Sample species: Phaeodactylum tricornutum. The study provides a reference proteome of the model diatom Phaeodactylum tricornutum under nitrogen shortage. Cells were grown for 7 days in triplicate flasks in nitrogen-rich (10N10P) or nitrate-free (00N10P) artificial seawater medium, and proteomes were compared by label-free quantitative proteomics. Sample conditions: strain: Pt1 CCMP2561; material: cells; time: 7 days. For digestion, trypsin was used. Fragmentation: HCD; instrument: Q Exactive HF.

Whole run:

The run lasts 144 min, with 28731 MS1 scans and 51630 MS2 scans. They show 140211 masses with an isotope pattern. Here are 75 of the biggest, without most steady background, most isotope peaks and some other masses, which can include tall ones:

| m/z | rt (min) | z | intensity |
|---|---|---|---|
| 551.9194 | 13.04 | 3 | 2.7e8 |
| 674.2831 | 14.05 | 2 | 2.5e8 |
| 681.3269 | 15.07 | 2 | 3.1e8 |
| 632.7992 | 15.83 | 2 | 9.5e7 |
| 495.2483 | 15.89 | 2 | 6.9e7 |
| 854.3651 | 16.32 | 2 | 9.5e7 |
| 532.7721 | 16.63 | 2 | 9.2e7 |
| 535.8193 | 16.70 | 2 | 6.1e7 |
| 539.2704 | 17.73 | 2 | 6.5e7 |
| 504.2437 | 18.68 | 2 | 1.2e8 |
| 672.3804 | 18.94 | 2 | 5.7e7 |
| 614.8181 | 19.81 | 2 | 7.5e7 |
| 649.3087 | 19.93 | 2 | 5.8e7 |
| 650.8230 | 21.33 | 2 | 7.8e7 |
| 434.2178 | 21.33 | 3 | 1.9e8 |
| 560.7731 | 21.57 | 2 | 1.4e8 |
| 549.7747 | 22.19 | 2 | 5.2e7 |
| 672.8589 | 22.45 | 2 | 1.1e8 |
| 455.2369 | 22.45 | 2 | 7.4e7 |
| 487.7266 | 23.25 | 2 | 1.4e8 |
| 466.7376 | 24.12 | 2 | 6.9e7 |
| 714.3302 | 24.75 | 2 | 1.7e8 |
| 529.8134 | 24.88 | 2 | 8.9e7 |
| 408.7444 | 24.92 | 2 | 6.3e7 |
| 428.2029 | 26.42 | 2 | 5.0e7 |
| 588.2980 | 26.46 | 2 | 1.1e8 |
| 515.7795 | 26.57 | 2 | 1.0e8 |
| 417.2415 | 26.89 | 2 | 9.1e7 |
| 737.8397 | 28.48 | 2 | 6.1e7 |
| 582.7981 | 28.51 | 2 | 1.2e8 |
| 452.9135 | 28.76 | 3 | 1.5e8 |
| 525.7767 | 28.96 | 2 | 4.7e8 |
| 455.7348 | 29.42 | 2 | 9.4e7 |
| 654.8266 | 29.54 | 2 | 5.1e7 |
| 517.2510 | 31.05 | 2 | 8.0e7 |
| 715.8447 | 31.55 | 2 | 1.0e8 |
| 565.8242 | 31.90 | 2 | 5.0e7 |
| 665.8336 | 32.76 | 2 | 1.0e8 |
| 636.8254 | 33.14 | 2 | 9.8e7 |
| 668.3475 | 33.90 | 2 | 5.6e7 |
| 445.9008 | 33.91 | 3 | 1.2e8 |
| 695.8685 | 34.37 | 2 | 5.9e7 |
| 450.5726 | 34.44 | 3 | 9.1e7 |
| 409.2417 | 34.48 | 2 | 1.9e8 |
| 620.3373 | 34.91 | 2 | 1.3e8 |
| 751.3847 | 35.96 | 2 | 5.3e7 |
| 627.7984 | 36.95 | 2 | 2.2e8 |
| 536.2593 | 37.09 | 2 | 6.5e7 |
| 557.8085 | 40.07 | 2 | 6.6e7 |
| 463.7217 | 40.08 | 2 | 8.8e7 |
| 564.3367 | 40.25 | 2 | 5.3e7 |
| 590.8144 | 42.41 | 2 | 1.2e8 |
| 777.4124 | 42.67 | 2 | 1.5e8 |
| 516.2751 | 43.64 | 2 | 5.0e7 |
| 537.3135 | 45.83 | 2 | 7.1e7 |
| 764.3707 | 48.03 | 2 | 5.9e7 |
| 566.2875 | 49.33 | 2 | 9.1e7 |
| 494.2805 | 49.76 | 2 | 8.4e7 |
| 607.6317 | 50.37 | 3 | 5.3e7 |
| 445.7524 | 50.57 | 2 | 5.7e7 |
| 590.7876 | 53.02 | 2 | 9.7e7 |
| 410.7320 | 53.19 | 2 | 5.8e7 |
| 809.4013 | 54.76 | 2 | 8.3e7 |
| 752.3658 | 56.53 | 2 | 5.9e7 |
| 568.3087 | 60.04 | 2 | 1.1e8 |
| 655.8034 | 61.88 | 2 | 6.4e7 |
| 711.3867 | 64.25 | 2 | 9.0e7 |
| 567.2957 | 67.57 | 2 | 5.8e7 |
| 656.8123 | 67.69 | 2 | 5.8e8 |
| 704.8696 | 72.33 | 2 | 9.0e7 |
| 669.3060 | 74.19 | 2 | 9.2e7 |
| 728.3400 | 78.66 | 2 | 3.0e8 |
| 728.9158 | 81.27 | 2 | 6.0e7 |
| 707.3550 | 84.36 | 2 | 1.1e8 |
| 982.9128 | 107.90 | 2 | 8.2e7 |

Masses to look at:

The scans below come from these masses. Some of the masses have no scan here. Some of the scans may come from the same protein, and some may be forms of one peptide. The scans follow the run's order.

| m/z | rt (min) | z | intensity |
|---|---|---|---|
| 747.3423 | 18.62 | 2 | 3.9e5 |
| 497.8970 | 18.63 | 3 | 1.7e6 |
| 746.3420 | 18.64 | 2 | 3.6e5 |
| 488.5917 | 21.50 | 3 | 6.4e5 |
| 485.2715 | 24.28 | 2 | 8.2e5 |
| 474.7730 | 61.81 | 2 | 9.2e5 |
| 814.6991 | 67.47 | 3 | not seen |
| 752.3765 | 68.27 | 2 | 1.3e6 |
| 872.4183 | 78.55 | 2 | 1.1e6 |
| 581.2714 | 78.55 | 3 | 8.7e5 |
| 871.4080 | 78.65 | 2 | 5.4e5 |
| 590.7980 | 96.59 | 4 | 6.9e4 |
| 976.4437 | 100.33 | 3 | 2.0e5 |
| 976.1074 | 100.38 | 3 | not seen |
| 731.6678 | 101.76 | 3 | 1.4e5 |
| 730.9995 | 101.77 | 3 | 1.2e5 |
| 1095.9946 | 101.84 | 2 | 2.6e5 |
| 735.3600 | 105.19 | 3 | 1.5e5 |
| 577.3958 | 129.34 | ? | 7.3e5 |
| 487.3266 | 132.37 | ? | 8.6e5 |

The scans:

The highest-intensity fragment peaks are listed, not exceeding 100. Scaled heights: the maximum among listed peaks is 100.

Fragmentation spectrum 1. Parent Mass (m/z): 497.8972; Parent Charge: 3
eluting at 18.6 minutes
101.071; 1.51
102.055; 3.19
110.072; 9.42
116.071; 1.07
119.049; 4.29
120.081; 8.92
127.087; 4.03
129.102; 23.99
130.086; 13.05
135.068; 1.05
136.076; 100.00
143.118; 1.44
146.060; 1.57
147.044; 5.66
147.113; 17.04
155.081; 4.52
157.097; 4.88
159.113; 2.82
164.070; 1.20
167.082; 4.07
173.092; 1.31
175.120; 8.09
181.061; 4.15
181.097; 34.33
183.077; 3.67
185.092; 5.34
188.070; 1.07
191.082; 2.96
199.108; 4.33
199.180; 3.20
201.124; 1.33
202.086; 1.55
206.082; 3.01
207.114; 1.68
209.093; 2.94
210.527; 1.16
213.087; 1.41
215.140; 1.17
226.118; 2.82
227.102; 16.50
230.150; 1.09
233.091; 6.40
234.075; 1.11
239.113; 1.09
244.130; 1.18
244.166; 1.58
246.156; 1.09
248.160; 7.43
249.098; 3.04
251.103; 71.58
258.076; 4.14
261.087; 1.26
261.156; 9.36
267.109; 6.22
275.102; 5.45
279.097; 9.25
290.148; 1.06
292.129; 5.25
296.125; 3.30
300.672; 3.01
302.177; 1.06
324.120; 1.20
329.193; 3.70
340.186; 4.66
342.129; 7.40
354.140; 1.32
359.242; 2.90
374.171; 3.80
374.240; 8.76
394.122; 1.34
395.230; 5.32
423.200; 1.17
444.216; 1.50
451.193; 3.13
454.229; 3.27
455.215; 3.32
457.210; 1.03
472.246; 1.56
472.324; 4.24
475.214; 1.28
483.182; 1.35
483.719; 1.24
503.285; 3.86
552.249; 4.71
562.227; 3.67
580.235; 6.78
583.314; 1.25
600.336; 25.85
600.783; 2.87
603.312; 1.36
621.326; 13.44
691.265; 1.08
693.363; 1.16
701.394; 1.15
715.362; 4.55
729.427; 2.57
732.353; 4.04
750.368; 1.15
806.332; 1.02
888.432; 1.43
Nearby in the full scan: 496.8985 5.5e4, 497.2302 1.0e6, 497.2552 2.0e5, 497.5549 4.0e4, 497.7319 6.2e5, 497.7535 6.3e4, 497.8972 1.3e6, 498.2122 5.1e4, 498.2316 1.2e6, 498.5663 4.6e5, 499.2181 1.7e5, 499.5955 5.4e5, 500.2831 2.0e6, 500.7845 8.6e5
Fragment assignments: imm(Q) at 101.07, imm(E) at 102.06, imm(H) at 110.07, y2-NH3(2+) at 116.07, imm(F) at 120.08, y1-H2O at 129.10, y1-NH3 at 130.09, imm(Y) at 136.08, y1 at 147.11, y2-H2O at 230.15, y2 at 248.16, b2-NH3 at 275.10, b2 at 292.13, internal-SEH at 354.14, internal-PEF at 374.17, y3 at 395.23, y7(2+) at 444.22, internal-PSEH at 451.19, internal-SEHE at 483.18, y9(2+) at 552.25, internal-PSEHE at 580.24, y10(2+) at 600.78, y5-H2O at 603.31, y5 at 621.33, y6-H2O at 732.35, y6 at 750.37
Top hit: YQPSEHEPEFTK [99%]
Protein: RRM domain-containing protein (PHATRDRAFT_42754, B7FPE9)

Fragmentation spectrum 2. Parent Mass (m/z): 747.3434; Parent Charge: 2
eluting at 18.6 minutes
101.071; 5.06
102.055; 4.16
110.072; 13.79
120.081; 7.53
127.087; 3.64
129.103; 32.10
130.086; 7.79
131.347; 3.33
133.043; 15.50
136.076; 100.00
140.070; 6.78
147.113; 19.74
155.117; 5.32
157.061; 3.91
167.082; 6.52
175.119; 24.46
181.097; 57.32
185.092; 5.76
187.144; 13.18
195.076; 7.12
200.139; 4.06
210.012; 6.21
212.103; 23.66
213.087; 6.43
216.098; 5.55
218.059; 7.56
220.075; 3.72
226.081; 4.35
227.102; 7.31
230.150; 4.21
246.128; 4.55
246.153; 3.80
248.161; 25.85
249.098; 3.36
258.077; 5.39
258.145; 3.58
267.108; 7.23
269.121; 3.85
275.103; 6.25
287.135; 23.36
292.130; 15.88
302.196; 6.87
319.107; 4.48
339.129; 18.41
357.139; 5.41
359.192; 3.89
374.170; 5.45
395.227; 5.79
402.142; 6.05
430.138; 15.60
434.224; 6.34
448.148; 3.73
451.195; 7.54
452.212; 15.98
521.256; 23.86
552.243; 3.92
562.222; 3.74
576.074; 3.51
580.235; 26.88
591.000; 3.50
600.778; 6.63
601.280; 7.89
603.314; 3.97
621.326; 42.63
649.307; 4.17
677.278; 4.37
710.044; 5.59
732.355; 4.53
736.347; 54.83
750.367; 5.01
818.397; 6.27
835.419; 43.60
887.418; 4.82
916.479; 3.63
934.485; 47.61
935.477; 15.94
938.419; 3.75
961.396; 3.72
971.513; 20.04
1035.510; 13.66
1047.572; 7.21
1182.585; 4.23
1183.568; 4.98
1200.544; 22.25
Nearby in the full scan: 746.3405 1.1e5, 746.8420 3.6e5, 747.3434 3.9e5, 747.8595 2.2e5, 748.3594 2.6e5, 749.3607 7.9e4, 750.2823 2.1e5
Fragment assignments: imm(Q) at 101.07, imm(E) at 102.06, imm(H) at 110.07, imm(F) at 120.08, y1-H2O at 129.10, y1-NH3 at 130.09, imm(Y) at 136.08, y1 at 147.11, y2-H2O at 230.15, y2 at 248.16, b2-NH3 at 275.10, b2 at 292.13, internal-PEF at 374.17, y3 at 395.23, internal-PSEH at 451.20, internal-PSEHE at 580.24, y10(2+) at 600.78, y10(2+) isotope at 601.28, y5-H2O at 603.31, y5 at 621.33, y6-H2O at 732.36, y6 at 750.37, y7 at 887.42, y10 at 1200.54
Top hit: YQPSEHEPEFTK as its M+2 isotope [99%]
Protein: RRM domain-containing protein (PHATRDRAFT_42754, B7FPE9)

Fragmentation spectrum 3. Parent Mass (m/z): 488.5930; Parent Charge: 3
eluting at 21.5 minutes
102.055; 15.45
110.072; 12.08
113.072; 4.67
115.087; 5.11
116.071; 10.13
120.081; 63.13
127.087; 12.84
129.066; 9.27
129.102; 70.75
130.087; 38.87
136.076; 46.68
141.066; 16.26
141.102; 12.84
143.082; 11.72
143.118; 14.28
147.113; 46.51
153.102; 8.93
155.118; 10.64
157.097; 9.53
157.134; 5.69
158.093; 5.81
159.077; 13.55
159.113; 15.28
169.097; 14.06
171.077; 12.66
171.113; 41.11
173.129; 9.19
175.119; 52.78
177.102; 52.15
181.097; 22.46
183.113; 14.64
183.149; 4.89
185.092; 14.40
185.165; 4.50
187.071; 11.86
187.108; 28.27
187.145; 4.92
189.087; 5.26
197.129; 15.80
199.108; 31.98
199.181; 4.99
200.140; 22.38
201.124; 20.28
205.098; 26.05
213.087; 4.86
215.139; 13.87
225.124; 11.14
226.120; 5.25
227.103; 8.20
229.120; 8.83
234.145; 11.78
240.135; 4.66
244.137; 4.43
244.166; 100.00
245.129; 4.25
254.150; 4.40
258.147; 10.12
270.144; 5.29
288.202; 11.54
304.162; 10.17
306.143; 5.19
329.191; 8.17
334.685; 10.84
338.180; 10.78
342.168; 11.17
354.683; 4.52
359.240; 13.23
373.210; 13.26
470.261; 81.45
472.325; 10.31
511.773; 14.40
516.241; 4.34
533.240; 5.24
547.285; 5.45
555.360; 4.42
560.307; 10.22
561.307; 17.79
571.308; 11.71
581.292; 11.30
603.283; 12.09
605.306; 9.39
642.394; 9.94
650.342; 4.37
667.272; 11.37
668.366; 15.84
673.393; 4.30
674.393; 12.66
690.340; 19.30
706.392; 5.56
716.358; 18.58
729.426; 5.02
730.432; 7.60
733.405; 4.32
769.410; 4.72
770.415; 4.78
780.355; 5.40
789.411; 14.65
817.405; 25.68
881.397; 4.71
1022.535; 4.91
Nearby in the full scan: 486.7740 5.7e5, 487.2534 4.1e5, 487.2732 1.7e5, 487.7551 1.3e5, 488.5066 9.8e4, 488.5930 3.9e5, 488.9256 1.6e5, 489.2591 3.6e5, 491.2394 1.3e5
Fragment assignments: imm(E) at 102.06, y1-H2O at 129.10, y1-NH3 at 130.09, y1 at 147.11, a2 at 200.14, y2 at 234.15, y9(2+) at 511.77, y10(2+) at 561.31, y5 at 605.31, y6 at 733.41, y9 at 1022.54
Top hit: NLDVSTTKEEISK [90%]
Protein: RRM domain-containing protein (PHATRDRAFT_42754, B7FPE9)
Probable co-eluting peptide: GFTPTPPEK [z=2] - b2 at 205.10, b3 at 306.14, y3 at 373.21, y4 at 470.26, y5 at 571.31, y6 at 668.37, y7 at 769.41

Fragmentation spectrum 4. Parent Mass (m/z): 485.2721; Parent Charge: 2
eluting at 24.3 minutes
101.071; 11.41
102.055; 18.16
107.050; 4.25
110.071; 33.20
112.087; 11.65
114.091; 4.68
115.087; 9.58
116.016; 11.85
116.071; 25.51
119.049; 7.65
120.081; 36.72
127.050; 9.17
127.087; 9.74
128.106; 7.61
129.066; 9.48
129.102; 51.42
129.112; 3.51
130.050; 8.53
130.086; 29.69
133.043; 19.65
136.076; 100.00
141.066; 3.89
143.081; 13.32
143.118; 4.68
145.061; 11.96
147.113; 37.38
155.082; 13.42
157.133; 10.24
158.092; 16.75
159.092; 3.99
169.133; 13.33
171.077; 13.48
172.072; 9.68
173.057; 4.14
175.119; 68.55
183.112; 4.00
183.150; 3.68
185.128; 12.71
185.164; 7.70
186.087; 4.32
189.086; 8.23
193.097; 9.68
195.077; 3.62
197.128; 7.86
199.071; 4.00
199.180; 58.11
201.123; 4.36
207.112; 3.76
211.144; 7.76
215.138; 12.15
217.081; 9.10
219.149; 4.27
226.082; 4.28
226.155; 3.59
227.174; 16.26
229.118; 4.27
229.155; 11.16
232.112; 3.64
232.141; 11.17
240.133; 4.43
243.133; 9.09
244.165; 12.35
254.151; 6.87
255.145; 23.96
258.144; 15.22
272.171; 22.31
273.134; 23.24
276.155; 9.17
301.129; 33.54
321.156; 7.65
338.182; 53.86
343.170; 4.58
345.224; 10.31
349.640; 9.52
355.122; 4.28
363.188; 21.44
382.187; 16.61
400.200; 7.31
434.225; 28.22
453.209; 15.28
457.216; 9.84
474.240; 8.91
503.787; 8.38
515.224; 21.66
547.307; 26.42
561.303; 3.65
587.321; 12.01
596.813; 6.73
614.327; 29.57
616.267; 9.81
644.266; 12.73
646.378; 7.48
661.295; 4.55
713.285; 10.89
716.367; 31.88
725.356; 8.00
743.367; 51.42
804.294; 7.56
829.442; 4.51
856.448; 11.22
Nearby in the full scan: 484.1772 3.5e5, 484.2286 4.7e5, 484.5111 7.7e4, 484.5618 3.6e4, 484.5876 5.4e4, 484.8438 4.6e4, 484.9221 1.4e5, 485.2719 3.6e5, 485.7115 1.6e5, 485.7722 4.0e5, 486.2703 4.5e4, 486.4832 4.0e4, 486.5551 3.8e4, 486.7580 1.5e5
Fragment assignments: imm(E) at 102.06, imm(R-NH3) at 112.09, imm(R) at 129.11, y1-NH3 at 158.09, y1 at 175.12, a2 at 199.18, b2 at 227.17, internal-GVP at 254.15, y2-NH3 at 255.15, y2 at 272.17, y6 at 614.33, y7-H2O at 725.36, y7 at 743.37, y8 at 856.45
Top hit: LLEEGGVPR [80%] / another sequence or form [20%]
Protein: RRM domain-containing protein (PHATRDRAFT_42754, B7FPE9), if the peptide is right

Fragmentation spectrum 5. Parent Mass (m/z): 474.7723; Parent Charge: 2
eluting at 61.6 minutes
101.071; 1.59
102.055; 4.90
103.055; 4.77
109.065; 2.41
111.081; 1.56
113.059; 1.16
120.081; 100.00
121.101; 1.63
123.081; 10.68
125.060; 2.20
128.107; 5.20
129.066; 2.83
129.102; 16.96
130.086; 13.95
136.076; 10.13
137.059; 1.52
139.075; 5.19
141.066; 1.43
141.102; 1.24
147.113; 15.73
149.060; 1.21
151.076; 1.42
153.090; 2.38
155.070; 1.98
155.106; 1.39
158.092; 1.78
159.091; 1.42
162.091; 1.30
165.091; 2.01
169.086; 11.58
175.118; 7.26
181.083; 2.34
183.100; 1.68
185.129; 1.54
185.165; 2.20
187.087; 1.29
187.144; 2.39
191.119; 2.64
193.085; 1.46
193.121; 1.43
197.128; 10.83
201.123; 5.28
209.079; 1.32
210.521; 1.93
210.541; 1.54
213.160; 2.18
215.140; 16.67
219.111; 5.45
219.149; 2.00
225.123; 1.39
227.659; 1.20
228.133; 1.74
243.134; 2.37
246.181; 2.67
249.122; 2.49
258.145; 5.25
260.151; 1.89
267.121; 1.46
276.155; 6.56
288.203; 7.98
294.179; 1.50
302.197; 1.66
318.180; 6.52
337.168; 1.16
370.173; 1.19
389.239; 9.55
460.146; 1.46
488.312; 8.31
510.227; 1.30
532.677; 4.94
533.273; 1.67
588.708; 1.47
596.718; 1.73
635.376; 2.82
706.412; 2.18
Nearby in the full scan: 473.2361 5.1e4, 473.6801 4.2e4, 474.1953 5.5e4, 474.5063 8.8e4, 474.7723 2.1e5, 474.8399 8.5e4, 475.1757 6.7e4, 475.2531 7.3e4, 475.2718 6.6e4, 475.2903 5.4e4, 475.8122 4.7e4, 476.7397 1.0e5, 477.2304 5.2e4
Fragment assignments: a1 at 102.06, imm(F) at 120.08, y1-H2O at 129.10, y1-NH3 at 130.09, y1 at 147.11, internal-LA at 185.13, internal-VL-CO at 185.17, internal-AF-CO at 191.12, internal-VL at 213.16, a2 at 215.14, internal-AF at 219.11, b2-H2O at 225.12, b2 at 243.13, y2-H2O at 258.15, y2 at 276.16, internal-AFV at 318.18, y3 at 389.24, y4 at 488.31, y5 at 635.38, y6 at 706.41
Top hit: ELAFVLEK [99%]
Protein: RRM domain-containing protein (PHATRDRAFT_42754, B7FPE9)

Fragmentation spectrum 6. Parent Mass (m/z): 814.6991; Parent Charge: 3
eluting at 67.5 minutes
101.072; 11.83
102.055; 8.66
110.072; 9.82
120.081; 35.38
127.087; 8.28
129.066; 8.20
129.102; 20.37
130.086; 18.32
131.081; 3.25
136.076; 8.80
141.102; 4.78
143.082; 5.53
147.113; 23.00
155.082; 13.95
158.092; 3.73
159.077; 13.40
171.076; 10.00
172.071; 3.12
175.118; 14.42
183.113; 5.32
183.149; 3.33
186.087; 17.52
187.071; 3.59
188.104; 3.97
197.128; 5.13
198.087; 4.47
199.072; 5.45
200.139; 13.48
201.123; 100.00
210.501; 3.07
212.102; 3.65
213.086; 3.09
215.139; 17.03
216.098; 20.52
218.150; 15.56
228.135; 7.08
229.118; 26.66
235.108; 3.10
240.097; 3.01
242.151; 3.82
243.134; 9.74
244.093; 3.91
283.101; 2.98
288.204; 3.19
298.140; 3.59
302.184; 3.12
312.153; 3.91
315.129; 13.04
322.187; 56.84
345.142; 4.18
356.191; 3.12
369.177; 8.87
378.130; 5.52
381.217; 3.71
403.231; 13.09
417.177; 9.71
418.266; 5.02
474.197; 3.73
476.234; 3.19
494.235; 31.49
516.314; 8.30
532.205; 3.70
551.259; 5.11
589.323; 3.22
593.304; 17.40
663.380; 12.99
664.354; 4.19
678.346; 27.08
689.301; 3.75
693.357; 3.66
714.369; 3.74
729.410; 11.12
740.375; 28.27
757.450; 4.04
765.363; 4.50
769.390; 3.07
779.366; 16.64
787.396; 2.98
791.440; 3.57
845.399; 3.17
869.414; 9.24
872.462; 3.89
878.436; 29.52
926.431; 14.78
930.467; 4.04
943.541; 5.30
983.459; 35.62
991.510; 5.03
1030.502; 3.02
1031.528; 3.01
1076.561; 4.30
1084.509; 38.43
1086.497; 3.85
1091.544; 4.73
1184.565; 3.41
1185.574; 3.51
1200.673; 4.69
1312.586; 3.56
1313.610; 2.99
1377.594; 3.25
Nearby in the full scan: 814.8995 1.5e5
Fragment assignments: imm(E) at 102.06, imm(H) at 110.07, imm(F) at 120.08, y1-H2O at 129.10, y1-NH3 at 130.09, imm(Y) at 136.08, y1 at 147.11, a2 at 188.10, b2-H2O at 198.09, b2-NH3 at 199.07, y2-H2O at 200.14, y2-NH3 at 201.12, internal-GPG at 212.10, b2 at 216.10, y2 at 218.15, internal-PAE at 298.14, internal-FDD at 378.13, y3 at 381.22, internal-PGFD at 417.18, internal-PGFDD at 532.21, y6 at 678.35, b7 at 689.30, y9 at 1030.50, y11-CH4SO at 1184.57, y11-CH4SO isotope at 1185.57, y12-CH4SO at 1313.61, y12 at 1377.59
Top hit: NTGPGFDDFLEAM[Oxidation]TNHPAEYAK as its M+1 isotope [85%] / another sequence or form [15%]
Protein: RRM domain-containing protein (PHATRDRAFT_42754, B7FPE9)

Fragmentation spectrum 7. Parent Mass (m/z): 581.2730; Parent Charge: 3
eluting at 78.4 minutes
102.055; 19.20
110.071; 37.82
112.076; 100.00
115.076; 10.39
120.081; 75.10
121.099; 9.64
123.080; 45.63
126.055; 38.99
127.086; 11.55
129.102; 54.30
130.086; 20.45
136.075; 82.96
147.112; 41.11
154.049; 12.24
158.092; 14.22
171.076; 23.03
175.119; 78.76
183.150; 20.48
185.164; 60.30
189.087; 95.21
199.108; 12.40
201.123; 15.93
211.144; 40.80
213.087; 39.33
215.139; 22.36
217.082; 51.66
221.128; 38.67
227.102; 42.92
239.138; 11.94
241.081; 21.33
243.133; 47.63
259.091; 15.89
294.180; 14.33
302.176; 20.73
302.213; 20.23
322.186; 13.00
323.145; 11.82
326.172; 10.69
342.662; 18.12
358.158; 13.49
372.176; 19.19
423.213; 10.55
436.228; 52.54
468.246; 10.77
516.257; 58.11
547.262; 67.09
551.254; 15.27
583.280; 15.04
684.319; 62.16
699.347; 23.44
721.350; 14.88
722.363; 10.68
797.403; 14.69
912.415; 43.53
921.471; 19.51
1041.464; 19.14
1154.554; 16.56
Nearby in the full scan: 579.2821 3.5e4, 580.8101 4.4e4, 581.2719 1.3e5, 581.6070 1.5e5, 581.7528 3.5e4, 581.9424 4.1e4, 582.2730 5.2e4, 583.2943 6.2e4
Fragment assignments: imm(E) at 102.06, imm(H) at 110.07, y1-NH3 at 158.09, y1 at 175.12, a2 at 189.09, b2 at 217.08, y5(2+) at 342.66, internal-LED at 358.16, internal-EEL at 372.18, y4 at 547.26, y5 at 684.32, y6 at 797.40, y7 at 912.42, y8 at 1041.46, y9 at 1154.55
Top hit: SEEELLEDLHGWER [99%]
Protein: RRM domain-containing protein (PHATRDRAFT_42754, B7FPE9)

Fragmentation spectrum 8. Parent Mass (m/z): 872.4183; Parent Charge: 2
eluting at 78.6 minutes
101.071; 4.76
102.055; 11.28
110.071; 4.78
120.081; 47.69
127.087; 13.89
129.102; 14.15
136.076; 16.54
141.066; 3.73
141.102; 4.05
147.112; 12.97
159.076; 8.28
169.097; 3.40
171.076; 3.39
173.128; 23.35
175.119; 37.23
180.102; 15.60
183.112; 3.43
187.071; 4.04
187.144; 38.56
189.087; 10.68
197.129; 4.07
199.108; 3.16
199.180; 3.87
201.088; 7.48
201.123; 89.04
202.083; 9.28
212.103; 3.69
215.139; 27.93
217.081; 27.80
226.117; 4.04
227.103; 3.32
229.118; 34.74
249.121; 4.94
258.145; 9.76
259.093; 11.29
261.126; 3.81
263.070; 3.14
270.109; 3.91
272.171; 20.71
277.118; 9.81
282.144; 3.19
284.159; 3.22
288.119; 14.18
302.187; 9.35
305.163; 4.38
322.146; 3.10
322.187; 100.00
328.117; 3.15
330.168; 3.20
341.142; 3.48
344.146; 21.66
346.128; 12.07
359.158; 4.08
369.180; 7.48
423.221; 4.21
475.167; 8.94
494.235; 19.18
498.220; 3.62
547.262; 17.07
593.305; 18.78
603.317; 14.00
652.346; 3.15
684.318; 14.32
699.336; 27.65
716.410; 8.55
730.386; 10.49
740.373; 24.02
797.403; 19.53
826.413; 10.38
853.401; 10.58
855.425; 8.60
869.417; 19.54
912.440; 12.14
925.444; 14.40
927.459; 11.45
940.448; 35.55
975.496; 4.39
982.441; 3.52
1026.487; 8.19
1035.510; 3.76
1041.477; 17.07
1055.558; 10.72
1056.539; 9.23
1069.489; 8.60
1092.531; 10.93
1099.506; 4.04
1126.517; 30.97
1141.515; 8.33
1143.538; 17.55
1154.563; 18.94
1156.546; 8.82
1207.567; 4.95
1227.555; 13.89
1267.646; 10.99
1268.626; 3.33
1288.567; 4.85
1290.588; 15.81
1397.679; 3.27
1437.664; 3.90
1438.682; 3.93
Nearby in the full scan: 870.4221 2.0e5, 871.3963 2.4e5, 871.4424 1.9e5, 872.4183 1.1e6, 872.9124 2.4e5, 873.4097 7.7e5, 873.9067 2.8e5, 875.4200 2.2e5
Fragment assignments: imm(E) at 102.06, imm(H) at 110.07, y1 at 175.12, a2 at 189.09, b2 at 217.08, b3-H2O at 328.12, b3 at 346.13, b4 at 475.17, y4 at 547.26, y5 at 684.32, y6 at 797.40, y7 at 912.44, y8 at 1041.48, y9 at 1154.56, y10 at 1267.65
Top hit: SEEELLEDLHGWER as its M+2 isotope [90%]
Protein: RRM domain-containing protein (PHATRDRAFT_42754, B7FPE9)

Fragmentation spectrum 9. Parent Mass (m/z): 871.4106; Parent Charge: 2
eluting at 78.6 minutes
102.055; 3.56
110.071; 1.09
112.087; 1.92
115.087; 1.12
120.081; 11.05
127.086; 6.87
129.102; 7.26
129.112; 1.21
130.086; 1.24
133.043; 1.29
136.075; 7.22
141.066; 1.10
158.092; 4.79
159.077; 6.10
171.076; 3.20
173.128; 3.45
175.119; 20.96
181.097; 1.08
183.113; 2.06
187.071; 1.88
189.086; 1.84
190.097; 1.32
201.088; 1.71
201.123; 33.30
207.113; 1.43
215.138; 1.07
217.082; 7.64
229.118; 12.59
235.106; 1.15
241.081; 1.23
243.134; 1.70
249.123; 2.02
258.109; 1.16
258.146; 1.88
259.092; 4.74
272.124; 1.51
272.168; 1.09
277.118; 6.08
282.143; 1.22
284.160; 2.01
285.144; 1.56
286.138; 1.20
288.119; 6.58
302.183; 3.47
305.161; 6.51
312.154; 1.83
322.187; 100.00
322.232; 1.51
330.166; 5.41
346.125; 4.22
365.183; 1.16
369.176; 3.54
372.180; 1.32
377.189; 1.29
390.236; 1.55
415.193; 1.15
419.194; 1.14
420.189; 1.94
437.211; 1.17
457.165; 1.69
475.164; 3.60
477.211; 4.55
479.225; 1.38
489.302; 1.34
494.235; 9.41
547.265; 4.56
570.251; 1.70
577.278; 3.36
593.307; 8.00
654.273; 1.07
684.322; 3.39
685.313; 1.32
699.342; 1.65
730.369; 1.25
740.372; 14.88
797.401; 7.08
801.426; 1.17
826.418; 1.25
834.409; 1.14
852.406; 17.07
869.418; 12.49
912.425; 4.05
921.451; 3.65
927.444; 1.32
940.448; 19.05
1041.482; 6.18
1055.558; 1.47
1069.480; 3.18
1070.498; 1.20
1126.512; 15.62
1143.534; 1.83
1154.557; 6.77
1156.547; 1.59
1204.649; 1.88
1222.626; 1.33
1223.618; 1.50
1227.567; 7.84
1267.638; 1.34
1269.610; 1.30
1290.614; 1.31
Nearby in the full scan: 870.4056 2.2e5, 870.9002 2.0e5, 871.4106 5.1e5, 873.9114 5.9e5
The same neutral mass as scan 7, in a different charge state and at about the same time. Shared peaks include scan 7's b2, y1, y4, y5, y6, y7, y8 and y9.
Fragment assignments: imm(E) at 102.06, imm(H) at 110.07, imm(R-NH3) at 112.09, imm(R) at 129.11, y1-NH3 at 158.09, y1 at 175.12, a2 at 189.09, b2 at 217.08, b3 at 346.13, b4 at 475.16, y4 at 547.27, y5 at 684.32, y6 at 797.40, y7 at 912.43, y8 at 1041.48, y9 at 1154.56, y10 at 1267.64
Top hit: SEEELLEDLHGWER [90%]
Protein: RRM domain-containing protein (PHATRDRAFT_42754, B7FPE9)

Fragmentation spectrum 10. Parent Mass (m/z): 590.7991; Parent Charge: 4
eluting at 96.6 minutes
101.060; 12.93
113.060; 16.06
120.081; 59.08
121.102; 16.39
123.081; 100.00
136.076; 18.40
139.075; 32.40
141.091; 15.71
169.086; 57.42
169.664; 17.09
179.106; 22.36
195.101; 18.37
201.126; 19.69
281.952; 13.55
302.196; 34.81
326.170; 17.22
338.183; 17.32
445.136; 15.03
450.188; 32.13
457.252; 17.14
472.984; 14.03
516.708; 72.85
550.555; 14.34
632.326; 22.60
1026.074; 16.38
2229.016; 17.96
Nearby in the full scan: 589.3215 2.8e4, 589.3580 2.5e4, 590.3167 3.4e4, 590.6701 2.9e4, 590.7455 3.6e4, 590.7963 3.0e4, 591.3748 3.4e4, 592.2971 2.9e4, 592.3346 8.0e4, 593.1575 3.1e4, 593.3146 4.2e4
Fragment assignments: no ion series assigned
Top hit: none found

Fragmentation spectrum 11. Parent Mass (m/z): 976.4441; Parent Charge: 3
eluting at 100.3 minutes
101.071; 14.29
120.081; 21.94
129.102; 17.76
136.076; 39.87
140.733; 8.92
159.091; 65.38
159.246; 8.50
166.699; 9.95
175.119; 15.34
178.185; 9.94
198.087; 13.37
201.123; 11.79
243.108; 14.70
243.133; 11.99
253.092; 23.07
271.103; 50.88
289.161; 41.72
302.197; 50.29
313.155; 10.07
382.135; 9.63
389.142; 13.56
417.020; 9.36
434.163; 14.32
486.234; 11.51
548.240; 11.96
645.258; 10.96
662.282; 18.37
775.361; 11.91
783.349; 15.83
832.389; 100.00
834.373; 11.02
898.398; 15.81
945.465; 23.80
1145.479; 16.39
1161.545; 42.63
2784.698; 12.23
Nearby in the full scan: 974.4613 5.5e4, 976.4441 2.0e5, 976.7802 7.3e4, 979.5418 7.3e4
Fragment assignments: imm(Q) at 101.07, imm(Y) at 136.08, imm(W) at 159.09, y1 at 175.12, internal-LS at 201.12, internal-NQ at 243.11, internal-EL at 243.13, y3 at 289.16, b4 at 486.23, y6 at 548.24, y7-NH3 at 645.26, y7 at 662.28, y8 at 775.36, y9 at 832.39, y10 at 945.47, y12 at 1161.55
Top hit: DKNQVYQDTEDEWLSELGLNSGDGGR as its M+2 isotope [90%]
Protein: RRM domain-containing protein (PHATRDRAFT_42754, B7FPE9)

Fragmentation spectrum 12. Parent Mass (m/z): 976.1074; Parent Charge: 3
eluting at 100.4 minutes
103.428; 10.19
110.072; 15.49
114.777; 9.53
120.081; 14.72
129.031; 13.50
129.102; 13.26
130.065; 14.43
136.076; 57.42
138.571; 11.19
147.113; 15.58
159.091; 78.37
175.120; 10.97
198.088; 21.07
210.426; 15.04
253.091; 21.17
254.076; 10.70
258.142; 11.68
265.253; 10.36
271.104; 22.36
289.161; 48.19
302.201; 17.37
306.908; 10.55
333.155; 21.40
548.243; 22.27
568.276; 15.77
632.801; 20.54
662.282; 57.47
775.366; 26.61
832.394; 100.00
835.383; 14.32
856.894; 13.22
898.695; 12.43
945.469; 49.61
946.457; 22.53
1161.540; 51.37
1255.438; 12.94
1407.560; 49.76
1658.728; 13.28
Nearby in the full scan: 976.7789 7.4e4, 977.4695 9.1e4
Fragment assignments: imm(Y) at 136.08, imm(W) at 159.09, y1 at 175.12, y3 at 289.16, y6 at 548.24, b5-NH3 at 568.28, y7 at 662.28, y8 at 775.37, y9 at 832.39, y10 at 945.47, y12 at 1161.54
Top hit: DKNQVYQDTEDEWLSELGLNSGDGGR as its M+1 isotope [65%] / DKN[Deamidated]QVYQDTEDEWLSELGLNSGDGGR [15%] / another sequence or form [20%]
Protein: RRM domain-containing protein (PHATRDRAFT_42754, B7FPE9), if the peptide is right

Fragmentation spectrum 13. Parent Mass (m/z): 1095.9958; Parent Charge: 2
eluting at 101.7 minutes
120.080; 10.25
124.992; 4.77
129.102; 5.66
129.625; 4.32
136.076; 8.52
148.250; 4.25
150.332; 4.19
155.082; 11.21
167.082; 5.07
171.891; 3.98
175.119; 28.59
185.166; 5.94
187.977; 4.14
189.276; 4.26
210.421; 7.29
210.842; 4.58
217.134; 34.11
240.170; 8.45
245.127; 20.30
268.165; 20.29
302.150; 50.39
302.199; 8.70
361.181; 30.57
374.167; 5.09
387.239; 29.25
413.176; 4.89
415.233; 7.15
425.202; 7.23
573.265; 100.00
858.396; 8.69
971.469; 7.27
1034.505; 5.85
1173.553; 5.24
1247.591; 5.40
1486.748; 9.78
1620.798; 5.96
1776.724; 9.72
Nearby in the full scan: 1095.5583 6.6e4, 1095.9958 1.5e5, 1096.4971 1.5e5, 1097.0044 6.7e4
Fragment assignments: imm(F) at 120.08, internal-PG at 155.08, y1 at 175.12, a2 at 217.13, b2 at 245.13, internal-PGL at 268.17, b3 at 302.15, y3 at 361.18, internal-PFE at 374.17, a4 at 387.24, b4 at 415.23, y5 at 573.27, y8 at 858.40, y9 at 971.47, y11 at 1173.55, y16 at 1776.72
Top hit: FPGLPFEDDSDIGLDPDADR [90%]
Protein: RRM domain-containing protein (PHATRDRAFT_42754, B7FPE9)

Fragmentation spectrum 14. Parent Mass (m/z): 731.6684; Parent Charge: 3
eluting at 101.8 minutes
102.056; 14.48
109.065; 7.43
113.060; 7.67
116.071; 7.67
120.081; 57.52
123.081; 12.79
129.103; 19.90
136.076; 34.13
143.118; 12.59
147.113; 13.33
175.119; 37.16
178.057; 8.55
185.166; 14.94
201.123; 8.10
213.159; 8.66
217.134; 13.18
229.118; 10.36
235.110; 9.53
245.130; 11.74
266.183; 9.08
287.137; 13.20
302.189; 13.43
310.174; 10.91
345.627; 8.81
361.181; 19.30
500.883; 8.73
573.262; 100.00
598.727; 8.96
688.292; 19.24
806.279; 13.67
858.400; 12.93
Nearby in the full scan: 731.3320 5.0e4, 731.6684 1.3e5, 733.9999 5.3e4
Fragment assignments: imm(E) at 102.06, imm(F) at 120.08, y1 at 175.12, internal-DI-CO at 201.12, a2 at 217.13, internal-DI at 229.12, b2 at 245.13, y5(2+) at 287.14, y3 at 361.18, y5 at 573.26, y6 at 688.29, y8 at 858.40
Top hit: FPGLPFEDDSDIGLDPDADR as its M+2 isotope [90%]
Protein: RRM domain-containing protein (PHATRDRAFT_42754, B7FPE9)

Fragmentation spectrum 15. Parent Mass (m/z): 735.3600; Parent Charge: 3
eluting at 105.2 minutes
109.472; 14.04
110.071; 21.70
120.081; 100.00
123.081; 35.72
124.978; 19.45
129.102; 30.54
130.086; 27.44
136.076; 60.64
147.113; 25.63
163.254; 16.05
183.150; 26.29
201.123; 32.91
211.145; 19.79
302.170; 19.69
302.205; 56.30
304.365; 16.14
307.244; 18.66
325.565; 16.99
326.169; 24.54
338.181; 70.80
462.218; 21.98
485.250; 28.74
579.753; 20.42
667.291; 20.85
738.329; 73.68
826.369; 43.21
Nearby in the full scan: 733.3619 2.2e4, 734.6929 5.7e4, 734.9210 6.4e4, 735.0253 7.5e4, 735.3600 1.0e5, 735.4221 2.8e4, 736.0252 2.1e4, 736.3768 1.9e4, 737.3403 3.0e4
Fragment assignments: imm(H) at 110.07, imm(F) at 120.08, y1-H2O at 129.10, y1-NH3 at 130.09, y1 at 147.11, internal-PI-CO at 183.15, b2 at 201.12, internal-PI at 211.15, internal-PID at 326.17, b3 at 338.18, b8(2+) at 462.22, b4 at 485.25, internal-PDEPID at 667.29, y6 at 738.33, b7 at 826.37
Top hit: SLHFPDEPIDLSIFDAEEK as its M+2 isotope [90%]
Protein: RRM domain-containing protein (PHATRDRAFT_42754, B7FPE9)

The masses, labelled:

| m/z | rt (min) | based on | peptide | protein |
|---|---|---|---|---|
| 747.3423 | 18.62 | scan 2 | YQPSEHEPEFTK as its M+2 isotope | RRM domain-containing protein (B7FPE9) |
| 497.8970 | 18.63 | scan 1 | YQPSEHEPEFTK | RRM domain-containing protein (B7FPE9) |
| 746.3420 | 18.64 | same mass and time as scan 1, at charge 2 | YQPSEHEPEFTK | RRM domain-containing protein (B7FPE9) |
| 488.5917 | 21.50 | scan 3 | NLDVSTTKEEISK | RRM domain-containing protein (B7FPE9) |
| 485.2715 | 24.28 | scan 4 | LLEEGGVPR (uncertain) | RRM domain-containing protein (B7FPE9), if the peptide is right |
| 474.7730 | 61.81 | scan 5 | ELAFVLEK | RRM domain-containing protein (B7FPE9) |
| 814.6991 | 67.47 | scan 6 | NTGPGFDDFLEAM[Oxidation]TNHPAEYAK as its M+1 isotope | RRM domain-containing protein (B7FPE9) |
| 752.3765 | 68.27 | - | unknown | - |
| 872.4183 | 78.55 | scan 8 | SEEELLEDLHGWER as its M+2 isotope | RRM domain-containing protein (B7FPE9) |
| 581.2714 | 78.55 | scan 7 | SEEELLEDLHGWER | RRM domain-containing protein (B7FPE9) |
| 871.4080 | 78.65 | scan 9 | SEEELLEDLHGWER | RRM domain-containing protein (B7FPE9) |
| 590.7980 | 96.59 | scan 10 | unknown | - |
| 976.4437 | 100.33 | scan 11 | DKNQVYQDTEDEWLSELGLNSGDGGR as its M+2 isotope | RRM domain-containing protein (B7FPE9) |
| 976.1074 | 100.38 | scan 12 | DKNQVYQDTEDEWLSELGLNSGDGGR as its M+1 isotope (uncertain) | RRM domain-containing protein (B7FPE9), if the peptide is right |
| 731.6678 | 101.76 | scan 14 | FPGLPFEDDSDIGLDPDADR as its M+2 isotope | RRM domain-containing protein (B7FPE9) |
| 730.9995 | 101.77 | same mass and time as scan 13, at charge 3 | FPGLPFEDDSDIGLDPDADR | RRM domain-containing protein (B7FPE9) |
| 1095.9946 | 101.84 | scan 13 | FPGLPFEDDSDIGLDPDADR | RRM domain-containing protein (B7FPE9) |
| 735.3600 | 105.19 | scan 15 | SLHFPDEPIDLSIFDAEEK as its M+2 isotope | RRM domain-containing protein (B7FPE9) |
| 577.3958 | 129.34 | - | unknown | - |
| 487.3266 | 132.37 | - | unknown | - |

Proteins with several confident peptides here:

- Scans 1, 2, 3, 5, 6, 7, 8, 9, 11, 13, 14 and 15: 8 peptides of RRM domain-containing protein (PHATRDRAFT_42754, B7FPE9). These scans cover residues 148-173, 251-270, 340-361, 456-463, 479-490, 626-638, 721-734 and 817-835 of its 848 residues. Scans 4 and 12 may belong here too.